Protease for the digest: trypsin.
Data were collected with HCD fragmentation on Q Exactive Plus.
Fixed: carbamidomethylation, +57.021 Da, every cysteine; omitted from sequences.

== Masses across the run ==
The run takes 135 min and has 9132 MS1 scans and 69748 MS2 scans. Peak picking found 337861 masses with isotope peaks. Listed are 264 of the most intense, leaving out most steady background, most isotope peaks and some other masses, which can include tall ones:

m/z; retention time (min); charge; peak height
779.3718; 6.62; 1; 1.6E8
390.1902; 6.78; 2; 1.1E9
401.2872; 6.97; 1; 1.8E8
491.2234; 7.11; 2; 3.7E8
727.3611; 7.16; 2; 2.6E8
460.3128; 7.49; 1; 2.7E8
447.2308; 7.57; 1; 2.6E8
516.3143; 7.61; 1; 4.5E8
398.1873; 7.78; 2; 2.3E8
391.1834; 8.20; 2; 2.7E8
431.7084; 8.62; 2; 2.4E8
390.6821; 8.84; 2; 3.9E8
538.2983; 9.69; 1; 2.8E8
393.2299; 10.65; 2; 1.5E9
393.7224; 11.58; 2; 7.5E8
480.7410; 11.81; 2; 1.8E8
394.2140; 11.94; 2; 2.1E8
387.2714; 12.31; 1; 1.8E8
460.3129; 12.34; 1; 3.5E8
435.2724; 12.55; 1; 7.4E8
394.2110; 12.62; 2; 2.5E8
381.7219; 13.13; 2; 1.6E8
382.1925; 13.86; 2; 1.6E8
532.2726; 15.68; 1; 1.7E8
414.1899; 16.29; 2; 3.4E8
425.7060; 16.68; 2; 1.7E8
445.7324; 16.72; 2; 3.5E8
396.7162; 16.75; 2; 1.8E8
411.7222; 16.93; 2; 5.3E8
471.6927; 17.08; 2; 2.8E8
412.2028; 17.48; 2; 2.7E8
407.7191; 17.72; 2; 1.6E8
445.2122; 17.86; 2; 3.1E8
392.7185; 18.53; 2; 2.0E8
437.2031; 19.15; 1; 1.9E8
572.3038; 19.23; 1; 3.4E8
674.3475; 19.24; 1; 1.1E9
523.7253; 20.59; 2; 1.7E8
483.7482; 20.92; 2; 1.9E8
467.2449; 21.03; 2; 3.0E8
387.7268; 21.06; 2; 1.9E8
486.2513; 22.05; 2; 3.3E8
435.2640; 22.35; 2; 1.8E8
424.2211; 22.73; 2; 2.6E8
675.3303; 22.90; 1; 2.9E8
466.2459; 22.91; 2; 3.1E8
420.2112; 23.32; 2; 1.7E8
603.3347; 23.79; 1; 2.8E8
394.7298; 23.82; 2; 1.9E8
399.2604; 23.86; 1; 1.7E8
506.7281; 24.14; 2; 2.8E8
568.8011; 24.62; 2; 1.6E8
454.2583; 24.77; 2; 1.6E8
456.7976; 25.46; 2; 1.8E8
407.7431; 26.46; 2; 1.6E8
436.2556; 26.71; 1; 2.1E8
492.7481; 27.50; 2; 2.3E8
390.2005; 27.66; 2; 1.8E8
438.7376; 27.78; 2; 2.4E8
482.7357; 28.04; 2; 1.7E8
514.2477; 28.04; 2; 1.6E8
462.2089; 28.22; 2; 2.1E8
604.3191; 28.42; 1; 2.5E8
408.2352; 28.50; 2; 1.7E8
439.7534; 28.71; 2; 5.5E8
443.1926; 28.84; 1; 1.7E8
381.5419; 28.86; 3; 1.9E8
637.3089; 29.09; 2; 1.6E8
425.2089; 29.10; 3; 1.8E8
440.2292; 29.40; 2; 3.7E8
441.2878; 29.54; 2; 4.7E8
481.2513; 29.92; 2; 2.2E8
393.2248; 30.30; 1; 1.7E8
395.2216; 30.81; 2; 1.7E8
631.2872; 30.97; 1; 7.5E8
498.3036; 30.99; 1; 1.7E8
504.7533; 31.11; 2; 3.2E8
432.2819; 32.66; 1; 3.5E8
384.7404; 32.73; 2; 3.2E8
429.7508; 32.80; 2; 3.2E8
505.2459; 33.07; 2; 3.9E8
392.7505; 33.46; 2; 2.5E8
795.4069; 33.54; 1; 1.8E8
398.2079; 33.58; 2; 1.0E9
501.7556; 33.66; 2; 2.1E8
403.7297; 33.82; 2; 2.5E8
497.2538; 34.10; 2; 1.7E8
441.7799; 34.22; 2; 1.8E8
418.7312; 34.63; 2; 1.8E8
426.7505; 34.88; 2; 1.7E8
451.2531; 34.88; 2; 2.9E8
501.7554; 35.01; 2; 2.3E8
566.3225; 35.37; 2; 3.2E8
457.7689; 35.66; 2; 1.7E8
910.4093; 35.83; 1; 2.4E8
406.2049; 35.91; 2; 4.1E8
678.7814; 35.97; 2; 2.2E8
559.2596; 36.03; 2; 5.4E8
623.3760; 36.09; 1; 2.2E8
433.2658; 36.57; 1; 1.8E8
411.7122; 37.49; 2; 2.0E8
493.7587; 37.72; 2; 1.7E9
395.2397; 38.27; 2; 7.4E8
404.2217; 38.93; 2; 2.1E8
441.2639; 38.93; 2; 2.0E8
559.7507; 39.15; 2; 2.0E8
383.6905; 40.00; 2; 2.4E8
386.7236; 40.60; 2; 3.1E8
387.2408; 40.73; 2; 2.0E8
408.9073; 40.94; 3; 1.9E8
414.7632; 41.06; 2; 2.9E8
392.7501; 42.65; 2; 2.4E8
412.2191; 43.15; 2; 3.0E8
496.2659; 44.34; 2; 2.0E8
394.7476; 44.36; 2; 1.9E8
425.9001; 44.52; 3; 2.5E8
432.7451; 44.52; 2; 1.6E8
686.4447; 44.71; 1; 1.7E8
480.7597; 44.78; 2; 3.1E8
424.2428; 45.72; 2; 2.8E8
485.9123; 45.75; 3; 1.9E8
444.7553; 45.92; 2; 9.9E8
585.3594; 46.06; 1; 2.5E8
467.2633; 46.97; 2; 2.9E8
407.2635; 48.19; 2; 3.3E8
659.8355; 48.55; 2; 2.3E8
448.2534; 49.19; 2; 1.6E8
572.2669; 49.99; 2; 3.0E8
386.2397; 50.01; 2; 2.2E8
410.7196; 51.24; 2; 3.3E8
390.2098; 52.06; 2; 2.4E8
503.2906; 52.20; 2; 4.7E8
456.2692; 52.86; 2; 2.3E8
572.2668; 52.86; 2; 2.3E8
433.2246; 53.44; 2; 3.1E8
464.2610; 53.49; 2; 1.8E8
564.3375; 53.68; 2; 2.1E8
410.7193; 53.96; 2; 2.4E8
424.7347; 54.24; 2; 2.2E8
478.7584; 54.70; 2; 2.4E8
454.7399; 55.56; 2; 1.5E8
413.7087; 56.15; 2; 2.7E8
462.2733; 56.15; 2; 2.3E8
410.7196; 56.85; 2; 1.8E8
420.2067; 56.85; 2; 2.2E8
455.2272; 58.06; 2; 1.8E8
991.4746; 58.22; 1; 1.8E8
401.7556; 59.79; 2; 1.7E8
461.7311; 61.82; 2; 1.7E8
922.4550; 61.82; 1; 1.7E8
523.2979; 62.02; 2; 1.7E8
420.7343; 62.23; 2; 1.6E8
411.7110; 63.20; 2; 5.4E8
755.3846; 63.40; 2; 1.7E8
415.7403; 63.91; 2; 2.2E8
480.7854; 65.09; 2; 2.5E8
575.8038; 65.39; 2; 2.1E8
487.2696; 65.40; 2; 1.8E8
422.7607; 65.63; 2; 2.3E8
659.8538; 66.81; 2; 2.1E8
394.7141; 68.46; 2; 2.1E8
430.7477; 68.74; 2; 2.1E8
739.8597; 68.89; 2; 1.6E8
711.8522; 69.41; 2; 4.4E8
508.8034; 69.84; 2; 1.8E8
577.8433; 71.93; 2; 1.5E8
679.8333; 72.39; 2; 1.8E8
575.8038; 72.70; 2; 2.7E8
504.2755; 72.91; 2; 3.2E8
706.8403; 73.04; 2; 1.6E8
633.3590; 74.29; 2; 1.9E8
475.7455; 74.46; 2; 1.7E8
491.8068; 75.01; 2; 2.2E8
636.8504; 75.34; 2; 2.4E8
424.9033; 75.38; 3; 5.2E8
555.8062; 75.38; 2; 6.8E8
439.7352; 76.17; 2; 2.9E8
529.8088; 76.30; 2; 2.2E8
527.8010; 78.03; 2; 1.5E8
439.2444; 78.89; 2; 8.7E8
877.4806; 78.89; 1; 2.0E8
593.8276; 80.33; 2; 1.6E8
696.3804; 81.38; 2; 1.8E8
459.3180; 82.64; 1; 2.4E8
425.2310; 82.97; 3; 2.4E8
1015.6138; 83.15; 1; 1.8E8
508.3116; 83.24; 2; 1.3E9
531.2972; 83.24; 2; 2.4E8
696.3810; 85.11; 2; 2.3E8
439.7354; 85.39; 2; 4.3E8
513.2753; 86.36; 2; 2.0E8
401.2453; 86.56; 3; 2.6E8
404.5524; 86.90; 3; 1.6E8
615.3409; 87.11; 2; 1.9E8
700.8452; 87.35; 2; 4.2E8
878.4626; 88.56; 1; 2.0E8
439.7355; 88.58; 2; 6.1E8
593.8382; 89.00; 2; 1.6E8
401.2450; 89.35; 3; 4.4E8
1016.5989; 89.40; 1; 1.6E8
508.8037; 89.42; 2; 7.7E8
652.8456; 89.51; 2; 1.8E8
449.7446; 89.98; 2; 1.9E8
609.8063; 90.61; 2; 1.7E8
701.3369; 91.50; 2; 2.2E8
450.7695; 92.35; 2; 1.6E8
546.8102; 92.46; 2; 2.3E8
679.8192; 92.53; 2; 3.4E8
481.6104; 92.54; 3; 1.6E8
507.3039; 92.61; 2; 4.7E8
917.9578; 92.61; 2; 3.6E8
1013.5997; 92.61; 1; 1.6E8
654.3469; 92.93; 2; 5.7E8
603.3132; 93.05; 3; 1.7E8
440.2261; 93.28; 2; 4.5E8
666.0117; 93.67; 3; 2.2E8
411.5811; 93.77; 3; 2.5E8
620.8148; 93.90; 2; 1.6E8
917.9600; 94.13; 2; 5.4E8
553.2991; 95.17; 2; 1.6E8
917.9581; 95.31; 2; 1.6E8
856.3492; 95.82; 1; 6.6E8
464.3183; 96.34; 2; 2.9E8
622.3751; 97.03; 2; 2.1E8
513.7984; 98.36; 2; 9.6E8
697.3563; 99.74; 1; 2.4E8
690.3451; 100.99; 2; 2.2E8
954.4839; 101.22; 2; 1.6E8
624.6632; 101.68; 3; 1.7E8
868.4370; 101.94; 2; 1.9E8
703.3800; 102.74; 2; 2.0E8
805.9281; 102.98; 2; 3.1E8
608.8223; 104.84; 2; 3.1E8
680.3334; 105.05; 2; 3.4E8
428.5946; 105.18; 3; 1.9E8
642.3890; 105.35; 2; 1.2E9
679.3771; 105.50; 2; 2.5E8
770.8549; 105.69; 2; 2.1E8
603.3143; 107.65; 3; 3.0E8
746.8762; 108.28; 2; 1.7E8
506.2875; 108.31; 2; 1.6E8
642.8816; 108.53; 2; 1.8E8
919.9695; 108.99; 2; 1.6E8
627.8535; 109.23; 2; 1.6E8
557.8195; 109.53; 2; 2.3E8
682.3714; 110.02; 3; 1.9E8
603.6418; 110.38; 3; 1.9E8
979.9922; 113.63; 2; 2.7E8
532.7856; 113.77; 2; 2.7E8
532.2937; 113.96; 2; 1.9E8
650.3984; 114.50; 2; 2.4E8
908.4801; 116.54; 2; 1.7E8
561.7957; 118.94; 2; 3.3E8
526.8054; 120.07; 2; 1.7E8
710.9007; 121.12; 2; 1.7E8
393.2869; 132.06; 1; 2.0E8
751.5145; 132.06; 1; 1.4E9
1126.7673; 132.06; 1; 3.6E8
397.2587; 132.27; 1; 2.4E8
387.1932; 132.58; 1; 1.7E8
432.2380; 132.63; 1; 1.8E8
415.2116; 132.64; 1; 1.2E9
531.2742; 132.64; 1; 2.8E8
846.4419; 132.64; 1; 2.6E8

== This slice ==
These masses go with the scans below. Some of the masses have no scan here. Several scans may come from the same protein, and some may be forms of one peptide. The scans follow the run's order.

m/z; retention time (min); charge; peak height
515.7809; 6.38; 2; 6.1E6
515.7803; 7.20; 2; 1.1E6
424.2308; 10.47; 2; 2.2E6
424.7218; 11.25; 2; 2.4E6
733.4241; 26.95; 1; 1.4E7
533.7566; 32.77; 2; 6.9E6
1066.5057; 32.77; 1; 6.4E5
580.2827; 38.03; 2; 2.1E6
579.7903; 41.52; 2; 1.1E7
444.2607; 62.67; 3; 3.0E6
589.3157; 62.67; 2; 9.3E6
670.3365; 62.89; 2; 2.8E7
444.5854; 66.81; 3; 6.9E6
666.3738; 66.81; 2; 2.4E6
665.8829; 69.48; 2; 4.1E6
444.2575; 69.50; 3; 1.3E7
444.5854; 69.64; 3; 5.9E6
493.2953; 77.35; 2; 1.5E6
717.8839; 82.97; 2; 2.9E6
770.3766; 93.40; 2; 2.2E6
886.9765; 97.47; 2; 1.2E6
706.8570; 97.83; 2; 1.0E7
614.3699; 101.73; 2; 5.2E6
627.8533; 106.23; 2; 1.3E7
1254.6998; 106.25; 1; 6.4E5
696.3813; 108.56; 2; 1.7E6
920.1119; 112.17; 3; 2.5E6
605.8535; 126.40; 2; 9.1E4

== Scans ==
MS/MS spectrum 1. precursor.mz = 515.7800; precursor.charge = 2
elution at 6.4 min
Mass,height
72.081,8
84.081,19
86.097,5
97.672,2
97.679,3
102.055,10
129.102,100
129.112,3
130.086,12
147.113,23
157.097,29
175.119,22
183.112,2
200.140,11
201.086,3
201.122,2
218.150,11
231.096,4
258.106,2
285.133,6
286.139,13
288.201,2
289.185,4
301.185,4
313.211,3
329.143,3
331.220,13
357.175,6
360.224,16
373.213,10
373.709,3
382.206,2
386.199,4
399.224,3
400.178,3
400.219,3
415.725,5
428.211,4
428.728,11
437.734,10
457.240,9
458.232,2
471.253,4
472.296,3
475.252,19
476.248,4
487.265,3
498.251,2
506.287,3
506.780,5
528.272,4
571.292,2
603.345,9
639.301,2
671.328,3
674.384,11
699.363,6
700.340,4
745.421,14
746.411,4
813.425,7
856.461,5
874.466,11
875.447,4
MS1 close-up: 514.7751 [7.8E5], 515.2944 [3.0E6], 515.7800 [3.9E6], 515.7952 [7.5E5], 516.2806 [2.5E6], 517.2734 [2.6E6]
What each peak is: imm V 72.081 | imm K-NH3 84.081 | imm E 102.055 | a2+ 129.102 | y1-NH3+ 130.086 | y1+ 147.113 | b2+ 157.097 | y2-H2O+ 200.140 | internal-EA 201.086 | y2-NH3+ 201.122 | y2+ 218.150 | internal-DAA 258.106 | b3+ 286.139 | y3+ 289.185 | internal-DAAA 329.143 | b4+ 357.175 | y4+ 360.224 | y8++ 373.213 | a5+ 400.219 | b5+ 428.211 | y9-H2O++ 428.728 | y9++ 437.734 | y5-H2O+ 457.240 | y5+ 475.252 | y10++ 487.265 | parent-H2O++ 506.780 | y6+ 603.345 | b7+ 671.328 | y7+ 674.384 | y8+ 745.421 | y9-H2O+ 856.461 | y9+ 874.466
Candidates, best first: {"GVEAAKDAAAK": 0.99}

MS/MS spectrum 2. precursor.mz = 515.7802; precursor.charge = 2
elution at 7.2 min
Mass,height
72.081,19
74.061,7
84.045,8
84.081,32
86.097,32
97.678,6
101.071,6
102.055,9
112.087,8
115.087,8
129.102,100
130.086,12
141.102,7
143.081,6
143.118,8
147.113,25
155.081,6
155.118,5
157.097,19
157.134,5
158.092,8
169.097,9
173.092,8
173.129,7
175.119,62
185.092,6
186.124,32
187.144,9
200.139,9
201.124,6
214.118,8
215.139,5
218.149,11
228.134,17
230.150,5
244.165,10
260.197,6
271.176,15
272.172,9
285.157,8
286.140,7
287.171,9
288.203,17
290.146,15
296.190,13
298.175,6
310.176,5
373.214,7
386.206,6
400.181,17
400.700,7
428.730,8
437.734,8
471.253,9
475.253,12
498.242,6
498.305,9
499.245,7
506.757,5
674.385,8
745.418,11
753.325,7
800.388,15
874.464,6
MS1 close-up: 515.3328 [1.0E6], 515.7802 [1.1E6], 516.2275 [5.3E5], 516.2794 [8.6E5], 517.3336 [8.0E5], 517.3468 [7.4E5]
The same precursor as scan 1. The peaks in common include that scan's y1+, y2+, y5+, y7+, y8+, y8++, y9+ and y9++.
What each peak is: imm V 72.081 | imm E-H2O 84.045 | imm K-NH3 84.081 | imm E 102.055 | a2+ 129.102 | y1-NH3+ 130.086 | y1+ 147.113 | b2+ 157.097 | y2-H2O+ 200.139 | y2-NH3+ 201.124 | internal-AAA 214.118 | y2+ 218.149 | y3-H2O+ 271.176 | b3+ 286.140 | y8++ 373.214 | internal-AAKD 386.206 | y9-H2O++ 428.730 | y9++ 437.734 | y5+ 475.253 | y7+ 674.385 | y8+ 745.418 | y9+ 874.464
Candidates, best first: {"GVEAAKDAAAK": 0.99}

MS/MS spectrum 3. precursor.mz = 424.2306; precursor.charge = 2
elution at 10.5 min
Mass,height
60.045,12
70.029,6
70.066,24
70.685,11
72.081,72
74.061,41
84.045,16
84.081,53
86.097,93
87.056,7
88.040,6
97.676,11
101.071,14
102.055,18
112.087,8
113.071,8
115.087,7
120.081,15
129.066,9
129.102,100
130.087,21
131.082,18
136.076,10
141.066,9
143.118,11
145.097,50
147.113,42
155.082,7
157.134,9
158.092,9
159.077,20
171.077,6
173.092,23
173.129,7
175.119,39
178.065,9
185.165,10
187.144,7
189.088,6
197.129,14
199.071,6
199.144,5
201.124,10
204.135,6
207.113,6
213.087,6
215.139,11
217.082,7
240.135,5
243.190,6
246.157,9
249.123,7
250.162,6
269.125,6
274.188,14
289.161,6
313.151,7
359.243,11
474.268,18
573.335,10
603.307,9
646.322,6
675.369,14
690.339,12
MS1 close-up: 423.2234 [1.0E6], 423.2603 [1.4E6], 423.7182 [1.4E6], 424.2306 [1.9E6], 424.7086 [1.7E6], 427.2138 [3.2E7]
What each peak is: a1+ 74.061 | imm E-H2O 84.045 | imm K-NH3 84.081 | imm L/I 86.097 | imm N 87.056 | imm E 102.055 | y1-H2O+ 129.102 | y1-NH3+ 130.087 | a2+ 145.097 | y1+ 147.113 | b2-H2O+ 155.082 | b2+ 173.092 | b3-H2O+ 269.125 | y6+ 675.369
Candidates, best first: {"TANATLEK": 0.85, "other": 0.15}

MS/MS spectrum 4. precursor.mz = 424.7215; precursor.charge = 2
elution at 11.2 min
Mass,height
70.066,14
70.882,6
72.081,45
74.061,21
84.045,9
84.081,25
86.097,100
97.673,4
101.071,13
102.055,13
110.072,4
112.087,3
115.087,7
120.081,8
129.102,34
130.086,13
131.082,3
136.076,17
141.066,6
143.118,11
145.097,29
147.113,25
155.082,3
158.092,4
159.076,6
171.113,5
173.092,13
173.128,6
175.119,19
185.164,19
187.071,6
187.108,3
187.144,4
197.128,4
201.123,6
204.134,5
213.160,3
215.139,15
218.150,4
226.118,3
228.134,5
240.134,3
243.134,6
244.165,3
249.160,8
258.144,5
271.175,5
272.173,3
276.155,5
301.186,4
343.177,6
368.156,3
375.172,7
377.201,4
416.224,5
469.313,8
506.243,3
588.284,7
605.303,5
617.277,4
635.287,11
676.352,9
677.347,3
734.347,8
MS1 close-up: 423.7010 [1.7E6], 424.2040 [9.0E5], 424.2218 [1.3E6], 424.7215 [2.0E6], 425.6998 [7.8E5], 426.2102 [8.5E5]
What each peak is: a1+ 74.061 | imm E-H2O 84.045 | imm K-NH3 84.081 | imm L/I 86.097 | imm E 102.055 | y1-H2O+ 129.102 | y1-NH3+ 130.086 | a2+ 145.097 | y1+ 147.113 | b2-H2O+ 155.082 | b2+ 173.092 | y2-H2O+ 258.144 | y2+ 276.155 | y6+ 676.352
Candidates, best first: {"TAN[Deamidated]ATLEK": 0.35, "other": 0.65}

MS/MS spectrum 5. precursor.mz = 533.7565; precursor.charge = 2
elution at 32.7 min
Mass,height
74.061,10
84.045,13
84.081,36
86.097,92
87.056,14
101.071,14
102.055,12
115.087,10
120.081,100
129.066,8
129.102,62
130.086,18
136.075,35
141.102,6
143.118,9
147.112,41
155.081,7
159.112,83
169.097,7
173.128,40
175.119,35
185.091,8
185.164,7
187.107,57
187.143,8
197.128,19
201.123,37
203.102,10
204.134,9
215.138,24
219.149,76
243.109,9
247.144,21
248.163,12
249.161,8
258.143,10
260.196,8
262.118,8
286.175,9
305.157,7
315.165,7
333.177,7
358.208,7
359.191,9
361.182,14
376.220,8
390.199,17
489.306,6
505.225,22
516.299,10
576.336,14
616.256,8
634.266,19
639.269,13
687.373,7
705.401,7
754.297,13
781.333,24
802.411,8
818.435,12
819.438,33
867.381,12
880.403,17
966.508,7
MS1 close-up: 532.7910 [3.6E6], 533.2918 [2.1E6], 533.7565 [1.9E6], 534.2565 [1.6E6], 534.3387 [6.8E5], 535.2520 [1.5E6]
What each peak is: imm E-H2O 84.045 | imm K-NH3 84.081 | imm N 87.056 | imm E 102.055 | imm F 120.081 | y1-H2O+ 129.102 | y1-NH3+ 130.086 | y1+ 147.112 | a2+ 159.112 | b2-H2O+ 169.097 | b2+ 187.107 | y2-H2O+ 258.143 | b3+ 286.175 | y3+ 390.199 | y4+ 505.225 | y5-H2O+ 616.256 | y5+ 634.266 | y6+ 781.333 | y7+ 880.403
Candidates, best first: {"SVVFEN[Deamidated]NEK": 0.95}

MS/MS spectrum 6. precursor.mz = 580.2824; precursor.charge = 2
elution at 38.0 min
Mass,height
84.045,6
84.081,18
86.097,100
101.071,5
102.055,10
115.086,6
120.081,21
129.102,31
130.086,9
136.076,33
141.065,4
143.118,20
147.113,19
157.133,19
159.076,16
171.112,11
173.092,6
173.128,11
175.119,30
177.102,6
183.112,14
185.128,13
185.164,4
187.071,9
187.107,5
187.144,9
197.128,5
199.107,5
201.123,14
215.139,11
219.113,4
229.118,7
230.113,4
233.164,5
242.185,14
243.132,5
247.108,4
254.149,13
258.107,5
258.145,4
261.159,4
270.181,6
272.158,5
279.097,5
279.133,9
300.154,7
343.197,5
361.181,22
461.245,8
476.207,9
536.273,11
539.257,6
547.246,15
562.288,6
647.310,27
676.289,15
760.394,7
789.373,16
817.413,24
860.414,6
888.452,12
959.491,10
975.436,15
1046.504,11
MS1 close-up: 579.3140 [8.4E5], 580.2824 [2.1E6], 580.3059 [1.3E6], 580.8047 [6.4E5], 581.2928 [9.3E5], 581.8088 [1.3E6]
What each peak is: imm E-H2O 84.045 | imm L/I 86.097 | imm E 102.055 | a2+ 157.133 | y1+ 175.119 | b2+ 185.128 | internal-ADA 258.107 | a3+ 272.158 | b3+ 300.154 | y3+ 361.181 | y4+ 476.207 | y5+ 547.246 | y6+ 676.289 | y7+ 789.373 | y8+ 860.414 | y9+ 975.436
Candidates, best first: {"LADALEAN[Deamidated]ADR": 0.99}

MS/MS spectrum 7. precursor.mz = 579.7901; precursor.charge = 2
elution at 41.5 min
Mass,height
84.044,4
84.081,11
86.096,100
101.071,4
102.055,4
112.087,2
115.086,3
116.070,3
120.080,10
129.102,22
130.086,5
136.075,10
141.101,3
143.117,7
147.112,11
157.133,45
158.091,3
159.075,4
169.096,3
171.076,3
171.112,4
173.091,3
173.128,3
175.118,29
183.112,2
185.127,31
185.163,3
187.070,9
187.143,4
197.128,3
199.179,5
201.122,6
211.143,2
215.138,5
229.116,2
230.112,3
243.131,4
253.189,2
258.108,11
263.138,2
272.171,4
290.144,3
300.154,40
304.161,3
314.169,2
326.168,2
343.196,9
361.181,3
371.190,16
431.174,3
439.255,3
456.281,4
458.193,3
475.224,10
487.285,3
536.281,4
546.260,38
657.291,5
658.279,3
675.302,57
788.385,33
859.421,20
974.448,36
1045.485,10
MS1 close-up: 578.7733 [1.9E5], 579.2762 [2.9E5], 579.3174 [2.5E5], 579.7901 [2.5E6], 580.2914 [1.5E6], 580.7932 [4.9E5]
Relative to scan 6, the neutral mass is about 0.98 Da lighter. Shared peaks include that scan's b2+, b3+, y1+ and y3+. Moved by the same mass: that scan's y4+ to 475.224, y5+ to 546.260, y6+ to 675.302, y7+ to 788.385, y8+ to 859.421.
What each peak is: imm E-H2O 84.044 | imm L/I 86.096 | imm E 102.055 | imm R-NH3 112.087 | a2+ 157.133 | y1-NH3+ 158.091 | internal-AD-CO 159.075 | y1+ 175.118 | b2+ 185.127 | internal-AD 187.070 | internal-LE-CO 215.138 | internal-LE 243.131 | internal-ADA 258.108 | y2+ 290.144 | b3+ 300.154 | internal-ALE 314.169 | a4+ 343.196 | y3+ 361.181 | b4+ 371.190 | y4-NH3+ 458.193 | y4+ 475.224 | y5+ 546.260 | y6-H2O+ 657.291 | y6-NH3+ 658.279 | y6+ 675.302 | y7+ 788.385 | y8+ 859.421 | y9+ 974.448 | y10+ 1045.485
Candidates, best first: {"LADALEANADR": 0.99}

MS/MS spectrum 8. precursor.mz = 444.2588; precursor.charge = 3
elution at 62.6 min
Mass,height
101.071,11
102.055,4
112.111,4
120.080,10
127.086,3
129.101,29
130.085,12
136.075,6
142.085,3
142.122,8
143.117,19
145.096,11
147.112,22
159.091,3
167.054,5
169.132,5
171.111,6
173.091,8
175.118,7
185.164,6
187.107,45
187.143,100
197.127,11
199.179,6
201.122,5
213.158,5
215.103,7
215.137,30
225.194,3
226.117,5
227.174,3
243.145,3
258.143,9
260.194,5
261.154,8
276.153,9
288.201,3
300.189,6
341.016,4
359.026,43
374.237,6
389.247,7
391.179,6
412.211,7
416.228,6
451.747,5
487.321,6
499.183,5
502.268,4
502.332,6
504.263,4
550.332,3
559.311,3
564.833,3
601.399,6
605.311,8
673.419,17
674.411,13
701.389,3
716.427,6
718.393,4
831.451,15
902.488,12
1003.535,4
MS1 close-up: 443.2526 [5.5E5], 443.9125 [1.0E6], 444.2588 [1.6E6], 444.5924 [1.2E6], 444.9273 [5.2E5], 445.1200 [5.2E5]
What each peak is: y1-H2O+ 129.101 | y1-NH3+ 130.085 | y1+ 147.112 | a2+ 187.143 | b2-H2O+ 197.127 | b2+ 215.137 | y3+ 389.247 | y7++ 416.228 | y8++ 451.747 | y9++ 502.268 | y4+ 502.332 | y5+ 601.399 | y6+ 716.427 | y7+ 831.451 | y8+ 902.488 | y9+ 1003.535
Candidates, best first: {"TLLTADDVLNKK": 0.98}

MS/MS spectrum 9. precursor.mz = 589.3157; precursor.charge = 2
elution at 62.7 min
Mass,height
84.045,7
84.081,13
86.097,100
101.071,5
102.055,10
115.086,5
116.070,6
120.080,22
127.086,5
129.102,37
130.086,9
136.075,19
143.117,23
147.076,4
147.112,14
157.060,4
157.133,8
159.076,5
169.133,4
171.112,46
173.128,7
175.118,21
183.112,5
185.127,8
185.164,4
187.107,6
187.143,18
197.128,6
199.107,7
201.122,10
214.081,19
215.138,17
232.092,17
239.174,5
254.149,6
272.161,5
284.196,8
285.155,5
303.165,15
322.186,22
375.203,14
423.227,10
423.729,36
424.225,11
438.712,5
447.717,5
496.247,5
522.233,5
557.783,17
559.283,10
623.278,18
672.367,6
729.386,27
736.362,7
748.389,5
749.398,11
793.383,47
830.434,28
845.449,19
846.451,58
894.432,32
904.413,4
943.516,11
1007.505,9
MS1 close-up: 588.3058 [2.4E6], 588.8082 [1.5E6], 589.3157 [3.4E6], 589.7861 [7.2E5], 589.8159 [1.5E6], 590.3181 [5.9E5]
What each peak is: imm E-H2O 84.045 | imm L/I 86.097 | imm E 102.055 | a2+ 143.117 | b2+ 171.112 | y1+ 175.118 | internal-LTG-H2O 254.149 | internal-LTG 272.161 | b3+ 284.196 | y8-H2O++ 438.712 | y8++ 447.717 | y4+ 522.233 | y5-CH4SO+ 559.283 | y5+ 623.278 | y6-CH4SO+ 672.367 | y7-CH4SO+ 729.386 | y6+ 736.362 | y7+ 793.383 | y8-CH4SO+ 830.434 | y8+ 894.432 | y9-CH4SO+ 943.516 | y9+ 1007.505
Candidates, best first: {"VALTGLTM[Oxidation]AER": 0.99}

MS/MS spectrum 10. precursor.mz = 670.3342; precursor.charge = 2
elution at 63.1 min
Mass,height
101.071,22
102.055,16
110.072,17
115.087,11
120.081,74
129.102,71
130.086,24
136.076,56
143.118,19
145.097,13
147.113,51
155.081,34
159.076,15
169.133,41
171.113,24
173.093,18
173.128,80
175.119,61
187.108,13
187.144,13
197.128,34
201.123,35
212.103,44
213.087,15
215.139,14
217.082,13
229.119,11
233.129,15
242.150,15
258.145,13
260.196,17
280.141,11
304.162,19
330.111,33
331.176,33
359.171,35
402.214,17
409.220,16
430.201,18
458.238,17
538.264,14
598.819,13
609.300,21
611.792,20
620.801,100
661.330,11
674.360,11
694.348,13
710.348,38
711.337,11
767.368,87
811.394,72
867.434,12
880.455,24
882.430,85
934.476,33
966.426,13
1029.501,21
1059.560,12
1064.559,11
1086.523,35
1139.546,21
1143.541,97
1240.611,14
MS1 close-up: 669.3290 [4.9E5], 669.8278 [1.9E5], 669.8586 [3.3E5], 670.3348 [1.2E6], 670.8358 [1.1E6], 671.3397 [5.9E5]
What each peak is: none made
Candidates, best first: no reliable match

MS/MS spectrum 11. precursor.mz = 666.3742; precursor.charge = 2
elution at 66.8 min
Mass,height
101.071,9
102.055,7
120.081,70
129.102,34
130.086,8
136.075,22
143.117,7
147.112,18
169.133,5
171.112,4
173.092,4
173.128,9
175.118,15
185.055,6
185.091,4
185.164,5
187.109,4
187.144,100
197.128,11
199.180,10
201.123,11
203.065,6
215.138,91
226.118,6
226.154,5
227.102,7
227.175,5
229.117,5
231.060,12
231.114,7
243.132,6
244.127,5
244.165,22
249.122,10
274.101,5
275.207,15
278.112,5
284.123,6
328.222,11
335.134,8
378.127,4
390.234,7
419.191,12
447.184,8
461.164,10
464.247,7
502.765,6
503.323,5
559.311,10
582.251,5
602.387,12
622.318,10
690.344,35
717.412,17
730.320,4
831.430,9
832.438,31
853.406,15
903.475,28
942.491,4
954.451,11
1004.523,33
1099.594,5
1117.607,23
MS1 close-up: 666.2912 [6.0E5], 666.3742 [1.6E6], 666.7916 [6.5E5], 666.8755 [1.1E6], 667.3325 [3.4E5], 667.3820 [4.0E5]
Relative to scan 8, this peptide measures about 0.98 Da heavier. Recurring here: that scan's b2+ and y1+. Moved by the same mass: that scan's y3+ to 390.234, y5+ to 602.387, y6+ to 717.412, y7+ to 832.438, y8+ to 903.475.
What each peak is: y1-H2O+ 129.102 | y1-NH3+ 130.086 | y1+ 147.112 | internal-TA 173.092 | a2+ 187.144 | b2-H2O+ 197.128 | internal-LL-CO 199.180 | internal-LN[Deamidated]-CO 201.123 | internal-DD-CO 203.065 | b2+ 215.138 | internal-LL 227.175 | internal-LN[Deamidated] 229.117 | internal-DD 231.060 | internal-N[Deamidated]K 244.127 | y2+ 275.207 | b3+ 328.222 | y3+ 390.234 | y9++ 502.765 | y10++ 559.311 | y5+ 602.387 | y6+ 717.412 | y7+ 832.438 | y8+ 903.475 | y9+ 1004.523 | y10-H2O+ 1099.594 | y10+ 1117.607
Candidates, best first: {"TLLTADDVLN[Deamidated]KK": 0.99}

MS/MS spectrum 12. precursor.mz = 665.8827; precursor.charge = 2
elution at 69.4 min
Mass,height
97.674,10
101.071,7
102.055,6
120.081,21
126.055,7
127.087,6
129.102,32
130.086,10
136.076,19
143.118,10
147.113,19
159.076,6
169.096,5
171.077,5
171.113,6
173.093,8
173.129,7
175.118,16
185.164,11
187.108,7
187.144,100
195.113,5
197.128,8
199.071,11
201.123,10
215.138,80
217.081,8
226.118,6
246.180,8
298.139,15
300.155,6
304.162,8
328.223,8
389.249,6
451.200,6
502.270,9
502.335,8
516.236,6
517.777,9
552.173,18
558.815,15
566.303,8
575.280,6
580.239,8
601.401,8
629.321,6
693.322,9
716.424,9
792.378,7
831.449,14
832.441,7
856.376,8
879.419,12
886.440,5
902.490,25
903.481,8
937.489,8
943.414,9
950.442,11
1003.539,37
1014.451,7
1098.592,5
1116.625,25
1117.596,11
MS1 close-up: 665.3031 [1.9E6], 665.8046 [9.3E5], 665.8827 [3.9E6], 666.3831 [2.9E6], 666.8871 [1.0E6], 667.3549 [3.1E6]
The same neutral mass as scan 8, in a different charge state, but 7 min later. The peaks in common include scan 8's y3+, y4+, y5+, y6+, y7+, y8+, y9+ and y9++.
What each peak is: y1-H2O+ 129.102 | y1-NH3+ 130.086 | y1+ 147.113 | internal-TA 173.093 | a2+ 187.144 | b2-H2O+ 197.128 | b2+ 215.138 | b3+ 328.223 | y3+ 389.249 | y9++ 502.270 | y4+ 502.335 | y10++ 558.815 | y5+ 601.401 | y6+ 716.424 | y7+ 831.449 | y8+ 902.490 | y9+ 1003.539 | y10+ 1116.625
Candidates, best first: {"TLLTADDVLNKK": 0.99}

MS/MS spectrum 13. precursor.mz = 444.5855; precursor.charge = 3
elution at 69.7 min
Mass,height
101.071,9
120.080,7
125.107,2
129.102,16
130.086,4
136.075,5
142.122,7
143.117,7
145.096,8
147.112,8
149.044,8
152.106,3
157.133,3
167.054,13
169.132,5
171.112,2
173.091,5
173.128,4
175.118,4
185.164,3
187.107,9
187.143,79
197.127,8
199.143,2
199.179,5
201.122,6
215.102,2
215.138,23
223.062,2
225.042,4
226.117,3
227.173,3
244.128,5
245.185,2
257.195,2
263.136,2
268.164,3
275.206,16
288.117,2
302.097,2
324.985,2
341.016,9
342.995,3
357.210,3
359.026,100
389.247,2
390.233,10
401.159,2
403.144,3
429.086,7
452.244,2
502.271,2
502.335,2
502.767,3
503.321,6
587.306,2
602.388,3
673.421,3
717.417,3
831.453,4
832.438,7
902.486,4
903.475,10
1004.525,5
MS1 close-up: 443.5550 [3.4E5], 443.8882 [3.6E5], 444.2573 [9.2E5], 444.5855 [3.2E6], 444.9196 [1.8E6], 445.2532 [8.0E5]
Same neutral mass as scan 11, at another charge, but 3 min later. Recurring here: that scan's y2+, y3+, y5+, y6+, y7+, y8+, y9+ and y9++.
What each peak is: y1-H2O+ 129.102 | y1-NH3+ 130.086 | y1+ 147.112 | y3-NH3++ 187.107 | a2+ 187.143 | b2-H2O+ 197.127 | b2+ 215.138 | y2-H2O+ 257.195 | y2+ 275.206 | internal-TAD 288.117 | internal-ADD 302.097 | internal-LN[Deamidated]K 357.210 | y3+ 390.233 | internal-TADD 403.144 | y8++ 452.244 | y9++ 502.767 | y4+ 503.321 | y5+ 602.388 | y6+ 717.417 | y7+ 832.438 | y8+ 903.475 | y9+ 1004.525
Candidates, best first: {"TLLTADDVLN[Deamidated]KK": 0.99}

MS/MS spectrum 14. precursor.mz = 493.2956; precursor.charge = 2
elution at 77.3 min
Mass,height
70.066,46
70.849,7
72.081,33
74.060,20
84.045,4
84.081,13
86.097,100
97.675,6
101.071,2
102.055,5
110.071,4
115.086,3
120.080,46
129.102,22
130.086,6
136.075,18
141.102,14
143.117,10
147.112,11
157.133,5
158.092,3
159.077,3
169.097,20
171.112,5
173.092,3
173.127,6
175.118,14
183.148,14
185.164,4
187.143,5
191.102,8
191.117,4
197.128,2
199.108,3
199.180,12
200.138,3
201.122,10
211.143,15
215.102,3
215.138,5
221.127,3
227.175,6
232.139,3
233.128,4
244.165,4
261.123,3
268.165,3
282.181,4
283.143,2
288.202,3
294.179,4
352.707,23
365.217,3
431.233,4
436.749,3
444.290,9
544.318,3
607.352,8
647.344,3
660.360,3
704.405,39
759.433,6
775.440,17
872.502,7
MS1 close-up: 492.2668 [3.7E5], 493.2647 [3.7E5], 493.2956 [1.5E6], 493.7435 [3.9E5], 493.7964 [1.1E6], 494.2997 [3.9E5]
What each peak is: imm P 70.066 | imm V 72.081 | imm L/I 86.097 | imm Y 136.075 | internal-PA-CO 141.102 | internal-GL-CO 143.117 | y1-NH3+ 158.092 | internal-PA 169.097 | internal-GL 171.112 | y1+ 175.118 | a2+ 183.148 | b2+ 211.143 | internal-PY-CO 233.128 | internal-PY 261.123 | b3+ 282.181 | y6++ 352.707 | y8++ 436.749 | y4+ 444.290 | y5+ 607.352 | y6+ 704.405 | y7+ 775.440 | y8+ 872.502
Candidates, best first: {"LPAPYGLVR": 0.90}

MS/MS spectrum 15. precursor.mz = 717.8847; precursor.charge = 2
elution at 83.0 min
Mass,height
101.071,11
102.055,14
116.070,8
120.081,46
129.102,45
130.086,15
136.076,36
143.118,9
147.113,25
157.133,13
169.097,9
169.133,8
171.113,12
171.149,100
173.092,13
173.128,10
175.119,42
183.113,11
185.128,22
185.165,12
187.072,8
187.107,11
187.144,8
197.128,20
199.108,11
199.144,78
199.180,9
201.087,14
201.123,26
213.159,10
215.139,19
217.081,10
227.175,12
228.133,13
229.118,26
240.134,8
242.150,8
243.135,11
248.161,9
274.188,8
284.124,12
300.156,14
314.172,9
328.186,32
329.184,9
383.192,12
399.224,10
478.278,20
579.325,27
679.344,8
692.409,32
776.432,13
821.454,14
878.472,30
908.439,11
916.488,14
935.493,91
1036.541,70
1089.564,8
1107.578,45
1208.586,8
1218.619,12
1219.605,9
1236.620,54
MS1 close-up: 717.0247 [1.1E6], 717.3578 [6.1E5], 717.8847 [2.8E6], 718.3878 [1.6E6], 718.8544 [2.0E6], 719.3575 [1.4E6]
What each peak is: imm E 102.055 | imm F 120.081 | a2+ 171.149 | internal-AT 173.092 | y1+ 175.119 | internal-GE 187.072 | internal-LT-CO 187.144 | internal-LT-H2O 197.128 | b2+ 199.144 | internal-EA 201.087 | internal-VE-CO 201.123 | internal-LT 215.139 | internal-VE 229.118 | internal-EL 243.135 | y2+ 274.188 | internal-VEA 300.156 | b3+ 328.186 | b4+ 399.224 | y4+ 478.278 | y5+ 579.325 | y6+ 692.409 | y7+ 821.454 | y8+ 878.472 | y9+ 935.493 | y10+ 1036.541 | y11-H2O+ 1089.564 | y11+ 1107.578 | y12-H2O+ 1218.619 | y12-NH3+ 1219.605 | y12+ 1236.620
Candidates, best first: {"VVEATGGELTGFVR": 0.99}

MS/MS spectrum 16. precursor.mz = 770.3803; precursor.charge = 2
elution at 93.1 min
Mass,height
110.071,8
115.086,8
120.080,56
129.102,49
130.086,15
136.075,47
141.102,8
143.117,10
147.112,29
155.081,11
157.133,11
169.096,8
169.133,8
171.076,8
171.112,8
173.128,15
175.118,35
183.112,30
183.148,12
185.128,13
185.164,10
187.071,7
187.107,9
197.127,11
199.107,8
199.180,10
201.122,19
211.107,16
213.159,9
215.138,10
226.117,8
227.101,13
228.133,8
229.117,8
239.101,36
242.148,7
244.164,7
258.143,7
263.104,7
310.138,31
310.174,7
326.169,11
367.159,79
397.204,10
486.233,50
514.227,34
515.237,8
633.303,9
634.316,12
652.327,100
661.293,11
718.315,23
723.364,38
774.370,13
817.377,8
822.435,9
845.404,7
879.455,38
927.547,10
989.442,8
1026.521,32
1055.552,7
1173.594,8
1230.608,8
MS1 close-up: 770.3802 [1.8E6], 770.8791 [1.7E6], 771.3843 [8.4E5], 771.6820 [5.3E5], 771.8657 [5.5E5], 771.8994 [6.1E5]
What each peak is: imm F 120.080 | y1+ 175.118 | b3+ 310.138 | b4+ 367.159 | a5+ 486.233 | b5+ 514.227 | a6+ 633.303 | b6+ 661.293 | y6+ 879.455 | y7+ 1026.521 | y8+ 1173.594 | y9+ 1230.608
Candidates, best first: {"N[Deamidated]PPGFFRSFWQR": 0.95}

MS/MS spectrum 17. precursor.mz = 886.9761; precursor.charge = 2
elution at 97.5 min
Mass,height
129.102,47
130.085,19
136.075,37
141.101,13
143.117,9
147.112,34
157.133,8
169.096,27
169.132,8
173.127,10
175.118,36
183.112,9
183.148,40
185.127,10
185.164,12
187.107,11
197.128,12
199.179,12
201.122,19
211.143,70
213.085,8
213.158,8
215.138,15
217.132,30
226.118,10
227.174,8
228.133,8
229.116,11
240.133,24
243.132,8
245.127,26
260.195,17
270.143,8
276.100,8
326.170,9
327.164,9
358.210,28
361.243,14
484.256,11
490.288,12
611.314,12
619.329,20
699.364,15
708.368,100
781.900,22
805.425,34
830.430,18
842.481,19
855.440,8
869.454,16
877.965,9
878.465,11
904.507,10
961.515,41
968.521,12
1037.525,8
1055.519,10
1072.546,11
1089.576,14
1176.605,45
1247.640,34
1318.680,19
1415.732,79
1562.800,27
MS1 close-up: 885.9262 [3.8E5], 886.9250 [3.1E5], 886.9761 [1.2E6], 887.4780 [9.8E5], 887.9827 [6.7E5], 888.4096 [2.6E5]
What each peak is: y1-H2O+ 129.102 | y1-NH3+ 130.085 | internal-PA-CO 141.101 | y1+ 147.112 | internal-PA 169.096 | a2+ 183.148 | internal-VS 187.107 | internal-TL-H2O 197.128 | internal-VE-CO 201.122 | b2+ 211.143 | internal-TL 215.138 | internal-PF-CO 217.132 | internal-VE 229.116 | internal-PAA 240.133 | internal-PF 245.127 | y2+ 260.195 | internal-PAAS 327.164 | b3+ 358.210 | y3+ 361.243 | internal-PFPAA 484.256 | y4+ 490.288 | y5+ 619.329 | y14-H2O++ 699.364 | y14++ 708.368 | y15++ 781.900 | y7+ 805.425 | y16++ 830.430 | b9+ 869.454 | parent-H2O++ 877.965 | parent-NH3++ 878.465 | y9+ 961.515 | b10+ 968.521 | y10-NH3+ 1072.546 | y10+ 1089.576 | y11+ 1176.605 | y12+ 1247.640 | y13+ 1318.680 | y14+ 1415.732 | y15+ 1562.800
Candidates, best first: {"IPFPAASQGVSVEETLK": 0.99}

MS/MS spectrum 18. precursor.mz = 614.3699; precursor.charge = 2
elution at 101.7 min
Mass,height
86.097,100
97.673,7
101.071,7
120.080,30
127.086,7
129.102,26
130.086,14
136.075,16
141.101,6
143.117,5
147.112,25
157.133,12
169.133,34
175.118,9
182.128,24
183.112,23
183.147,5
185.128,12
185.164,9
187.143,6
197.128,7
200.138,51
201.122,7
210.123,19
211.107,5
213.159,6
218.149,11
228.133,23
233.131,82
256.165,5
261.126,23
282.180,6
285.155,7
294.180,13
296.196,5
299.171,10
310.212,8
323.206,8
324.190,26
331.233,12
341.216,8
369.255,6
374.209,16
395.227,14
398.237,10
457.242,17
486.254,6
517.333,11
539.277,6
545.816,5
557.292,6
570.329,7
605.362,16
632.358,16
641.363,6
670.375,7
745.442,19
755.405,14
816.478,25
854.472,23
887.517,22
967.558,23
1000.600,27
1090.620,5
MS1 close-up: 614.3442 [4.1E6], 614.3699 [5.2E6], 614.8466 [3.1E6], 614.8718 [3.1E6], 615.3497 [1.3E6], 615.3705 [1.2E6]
What each peak is: imm L/I 86.097 | a1+ 101.071 | y1-H2O+ 129.102 | y1-NH3+ 130.086 | y1+ 147.112 | internal-LA-CO 157.133 | internal-LA 185.128 | internal-VL-CO 185.164 | a2+ 200.138 | y2-NH3+ 201.122 | b2-H2O+ 210.123 | b2-NH3+ 211.107 | internal-VL 213.159 | y2+ 218.149 | b2+ 228.133 | internal-LAA 256.165 | b3-H2O+ 323.206 | b3-NH3+ 324.190 | y3+ 331.233 | b3+ 341.216 | b4-NH3+ 395.227 | y5+ 517.333 | parent-H2O++ 605.362 | y6+ 632.358 | y7+ 745.442 | y8+ 816.478 | y9+ 887.517 | y10+ 1000.600
Candidates, best first: {"QVLAAIDSVLAK": 0.99}

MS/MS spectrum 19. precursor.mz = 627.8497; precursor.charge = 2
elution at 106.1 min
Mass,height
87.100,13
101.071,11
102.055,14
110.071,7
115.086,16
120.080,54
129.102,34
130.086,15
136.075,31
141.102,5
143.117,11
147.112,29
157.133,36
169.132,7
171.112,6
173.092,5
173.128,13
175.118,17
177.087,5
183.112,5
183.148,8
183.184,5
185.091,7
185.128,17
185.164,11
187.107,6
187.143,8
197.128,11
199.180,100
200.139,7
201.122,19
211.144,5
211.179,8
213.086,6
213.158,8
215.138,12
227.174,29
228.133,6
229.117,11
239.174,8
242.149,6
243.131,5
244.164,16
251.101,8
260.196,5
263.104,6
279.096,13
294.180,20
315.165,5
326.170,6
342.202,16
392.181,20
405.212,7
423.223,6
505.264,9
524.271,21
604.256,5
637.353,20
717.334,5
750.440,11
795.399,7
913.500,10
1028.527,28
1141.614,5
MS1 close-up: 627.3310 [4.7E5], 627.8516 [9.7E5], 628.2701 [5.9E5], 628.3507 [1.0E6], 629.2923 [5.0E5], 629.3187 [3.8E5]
What each peak is: imm E 102.055 | imm F 120.080 | y1-H2O+ 129.102 | y1-NH3+ 130.086 | imm Y 136.075 | y1+ 147.112 | internal-IT-CO 187.143 | internal-IT-H2O 197.128 | a2+ 199.180 | internal-ID-CO 201.122 | internal-IT 215.138 | b2+ 227.174 | internal-ID 229.117 | internal-DY-CO 251.101 | internal-DY 279.096 | y2+ 294.180 | b3+ 342.202 | internal-IDY 392.181 | y3-H2O+ 405.212 | y3+ 423.223 | b4+ 505.264 | y4+ 524.271 | y5+ 637.353 | y6+ 750.440 | y7+ 913.500 | y8+ 1028.527 | y9+ 1141.614
Candidates, best first: {"IIDYIITEFK": 0.99}

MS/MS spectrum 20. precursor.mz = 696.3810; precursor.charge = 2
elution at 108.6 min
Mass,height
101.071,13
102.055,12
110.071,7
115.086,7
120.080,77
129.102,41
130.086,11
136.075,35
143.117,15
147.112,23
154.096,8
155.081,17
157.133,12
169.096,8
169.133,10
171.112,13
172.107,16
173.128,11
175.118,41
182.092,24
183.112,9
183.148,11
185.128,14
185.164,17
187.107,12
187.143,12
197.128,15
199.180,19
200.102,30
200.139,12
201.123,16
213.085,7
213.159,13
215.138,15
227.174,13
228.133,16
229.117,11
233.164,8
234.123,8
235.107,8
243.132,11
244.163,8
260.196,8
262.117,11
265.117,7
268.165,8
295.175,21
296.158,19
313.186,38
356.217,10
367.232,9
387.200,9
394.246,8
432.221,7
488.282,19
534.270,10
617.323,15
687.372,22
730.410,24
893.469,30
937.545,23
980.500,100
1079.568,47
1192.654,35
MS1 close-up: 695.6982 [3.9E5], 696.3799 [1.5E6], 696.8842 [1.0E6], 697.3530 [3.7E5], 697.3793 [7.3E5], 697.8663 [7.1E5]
What each peak is: a1+ 101.071 | imm E 102.055 | imm Y 136.075 | internal-AL-CO 157.133 | internal-VS-H2O 169.096 | a2+ 172.107 | y1+ 175.118 | b2-H2O+ 182.092 | internal-AL 185.128 | internal-LV-CO 185.164 | internal-VS 187.107 | b2+ 200.102 | internal-LV 213.159 | internal-LE-CO 215.138 | internal-LE 243.132 | b3-H2O+ 295.175 | b3-NH3+ 296.158 | b3+ 313.186 | b4-H2O+ 394.246 | y4+ 488.282 | y5+ 617.323 | parent-H2O++ 687.372 | y6+ 730.410 | y7+ 893.469 | y8+ 980.500 | y9+ 1079.568 | y10+ 1192.654
Candidates, best first: {"QALVSYLEAIER": 0.99}

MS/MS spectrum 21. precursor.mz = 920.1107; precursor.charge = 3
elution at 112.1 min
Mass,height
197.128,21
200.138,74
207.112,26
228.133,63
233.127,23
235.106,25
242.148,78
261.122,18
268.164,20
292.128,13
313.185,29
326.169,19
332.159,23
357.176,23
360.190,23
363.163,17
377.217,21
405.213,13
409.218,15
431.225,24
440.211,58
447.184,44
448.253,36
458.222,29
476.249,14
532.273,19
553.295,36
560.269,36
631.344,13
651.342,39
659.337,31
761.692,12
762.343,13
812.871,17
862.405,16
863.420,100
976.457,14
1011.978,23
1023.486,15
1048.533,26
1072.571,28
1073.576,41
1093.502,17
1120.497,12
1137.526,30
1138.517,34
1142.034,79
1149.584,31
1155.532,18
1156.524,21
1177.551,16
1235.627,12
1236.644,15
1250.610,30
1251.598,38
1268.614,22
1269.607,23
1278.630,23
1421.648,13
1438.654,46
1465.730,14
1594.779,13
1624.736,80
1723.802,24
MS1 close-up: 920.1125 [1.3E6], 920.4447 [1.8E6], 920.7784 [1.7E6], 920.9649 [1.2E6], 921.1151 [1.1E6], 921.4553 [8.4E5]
What each peak is: b3+ 242.148 | y4-NH3++ 261.122 | internal-PDL 326.169 | internal-YAP 332.159 | a4+ 377.217 | b4+ 405.213 | y3+ 409.218 | internal-PYAD 447.184 | a5+ 448.253 | b5+ 476.249 | internal-PYADL 560.269 | y5+ 651.342 | internal-PYADLV 659.337 | y13++ 812.871 | y14++ 862.405 | y7+ 863.420 | y16++ 976.457 | y17++ 1011.978 | y9+ 1048.533 | y18++ 1093.502 | y19++ 1142.034 | y10+ 1149.584 | y20++ 1177.551 | y11+ 1278.630 | y12+ 1438.654 | y13+ 1624.736 | y14+ 1723.802
Candidates, best first: {"GLAYAPYADLVWCETGKPDLEYAR": 0.99}

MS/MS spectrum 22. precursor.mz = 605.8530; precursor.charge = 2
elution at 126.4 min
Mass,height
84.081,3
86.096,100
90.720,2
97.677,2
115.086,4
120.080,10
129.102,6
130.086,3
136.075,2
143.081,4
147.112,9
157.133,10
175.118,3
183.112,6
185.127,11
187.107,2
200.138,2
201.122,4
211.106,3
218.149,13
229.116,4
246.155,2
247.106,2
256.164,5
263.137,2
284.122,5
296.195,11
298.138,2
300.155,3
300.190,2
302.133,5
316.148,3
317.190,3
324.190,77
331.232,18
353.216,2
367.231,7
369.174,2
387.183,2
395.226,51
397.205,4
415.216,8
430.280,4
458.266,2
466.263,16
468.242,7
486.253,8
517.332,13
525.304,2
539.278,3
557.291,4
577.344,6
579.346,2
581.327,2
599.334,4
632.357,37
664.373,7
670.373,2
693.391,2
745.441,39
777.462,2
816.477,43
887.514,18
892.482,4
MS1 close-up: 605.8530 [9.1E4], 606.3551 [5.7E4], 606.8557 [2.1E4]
Against scan 18, the neutral mass is about 17.03 Da lighter. Shared peaks include that scan's y1+, y2+, y3+, y5+, y6+, y7+, y8+ and y9+. Shifted by that mass: that scan's b2+ to 211.106, b3+ to 324.190.
What each peak is: imm K-NH3 84.081 | imm L/I 86.096 | internal-AA-CO 115.086 | y1-H2O+ 129.102 | y1-NH3+ 130.086 | internal-AA 143.081 | y1+ 147.112 | internal-LA-CO 157.133 | a2+ 183.112 | internal-LA 185.127 | internal-SV 187.107 | y2-H2O+ 200.138 | y2-NH3+ 201.122 | b2+ 211.106 | y2+ 218.149 | internal-ID 229.116 | internal-LAA 256.164 | internal-DSV-H2O 284.122 | a3+ 296.195 | internal-IDS-H2O 298.138 | internal-AID 300.155 | internal-SVL 300.190 | internal-DSV 302.133 | internal-IDS 316.148 | b3+ 324.190 | y3+ 331.232 | a4+ 367.231 | internal-AIDS 387.183 | b4+ 395.226 | internal-IDSV 415.216 | b5+ 466.263 | y5+ 517.332 | b6+ 579.346 | y6+ 632.357 | y7+ 745.441 | y8+ 816.477 | y9+ 887.514
Candidates, best first: {"[Gln->pyro-Glu]-QVLAAIDSVLAK": 0.99}

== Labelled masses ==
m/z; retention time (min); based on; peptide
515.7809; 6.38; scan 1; GVEAAKDAAAK
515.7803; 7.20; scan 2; GVEAAKDAAAK
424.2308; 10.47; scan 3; TANATLEK
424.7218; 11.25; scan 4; TAN[Deamidated]ATLEK (only a guess)
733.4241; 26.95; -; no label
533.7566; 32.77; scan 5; SVVFEN[Deamidated]NEK
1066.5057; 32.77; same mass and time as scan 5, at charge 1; SVVFEN[Deamidated]NEK
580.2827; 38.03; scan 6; LADALEAN[Deamidated]ADR
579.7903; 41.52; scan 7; LADALEANADR
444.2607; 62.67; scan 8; TLLTADDVLNKK
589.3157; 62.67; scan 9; VALTGLTM[Oxidation]AER
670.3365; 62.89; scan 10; no label
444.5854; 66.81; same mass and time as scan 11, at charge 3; TLLTADDVLN[Deamidated]KK
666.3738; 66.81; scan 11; TLLTADDVLN[Deamidated]KK
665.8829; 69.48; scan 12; TLLTADDVLNKK
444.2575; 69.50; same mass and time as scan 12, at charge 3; TLLTADDVLNKK
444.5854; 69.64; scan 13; TLLTADDVLN[Deamidated]KK
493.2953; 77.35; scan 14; LPAPYGLVR
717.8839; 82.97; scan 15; VVEATGGELTGFVR
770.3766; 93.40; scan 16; N[Deamidated]PPGFFRSFWQR
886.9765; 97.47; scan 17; IPFPAASQGVSVEETLK
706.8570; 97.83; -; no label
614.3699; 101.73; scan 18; QVLAAIDSVLAK
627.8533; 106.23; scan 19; IIDYIITEFK
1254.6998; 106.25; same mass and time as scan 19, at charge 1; IIDYIITEFK
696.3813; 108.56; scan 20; QALVSYLEAIER
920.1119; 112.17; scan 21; GLAYAPYADLVWCETGKPDLEYAR
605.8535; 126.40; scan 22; [Gln->pyro-Glu]-QVLAAIDSVLAK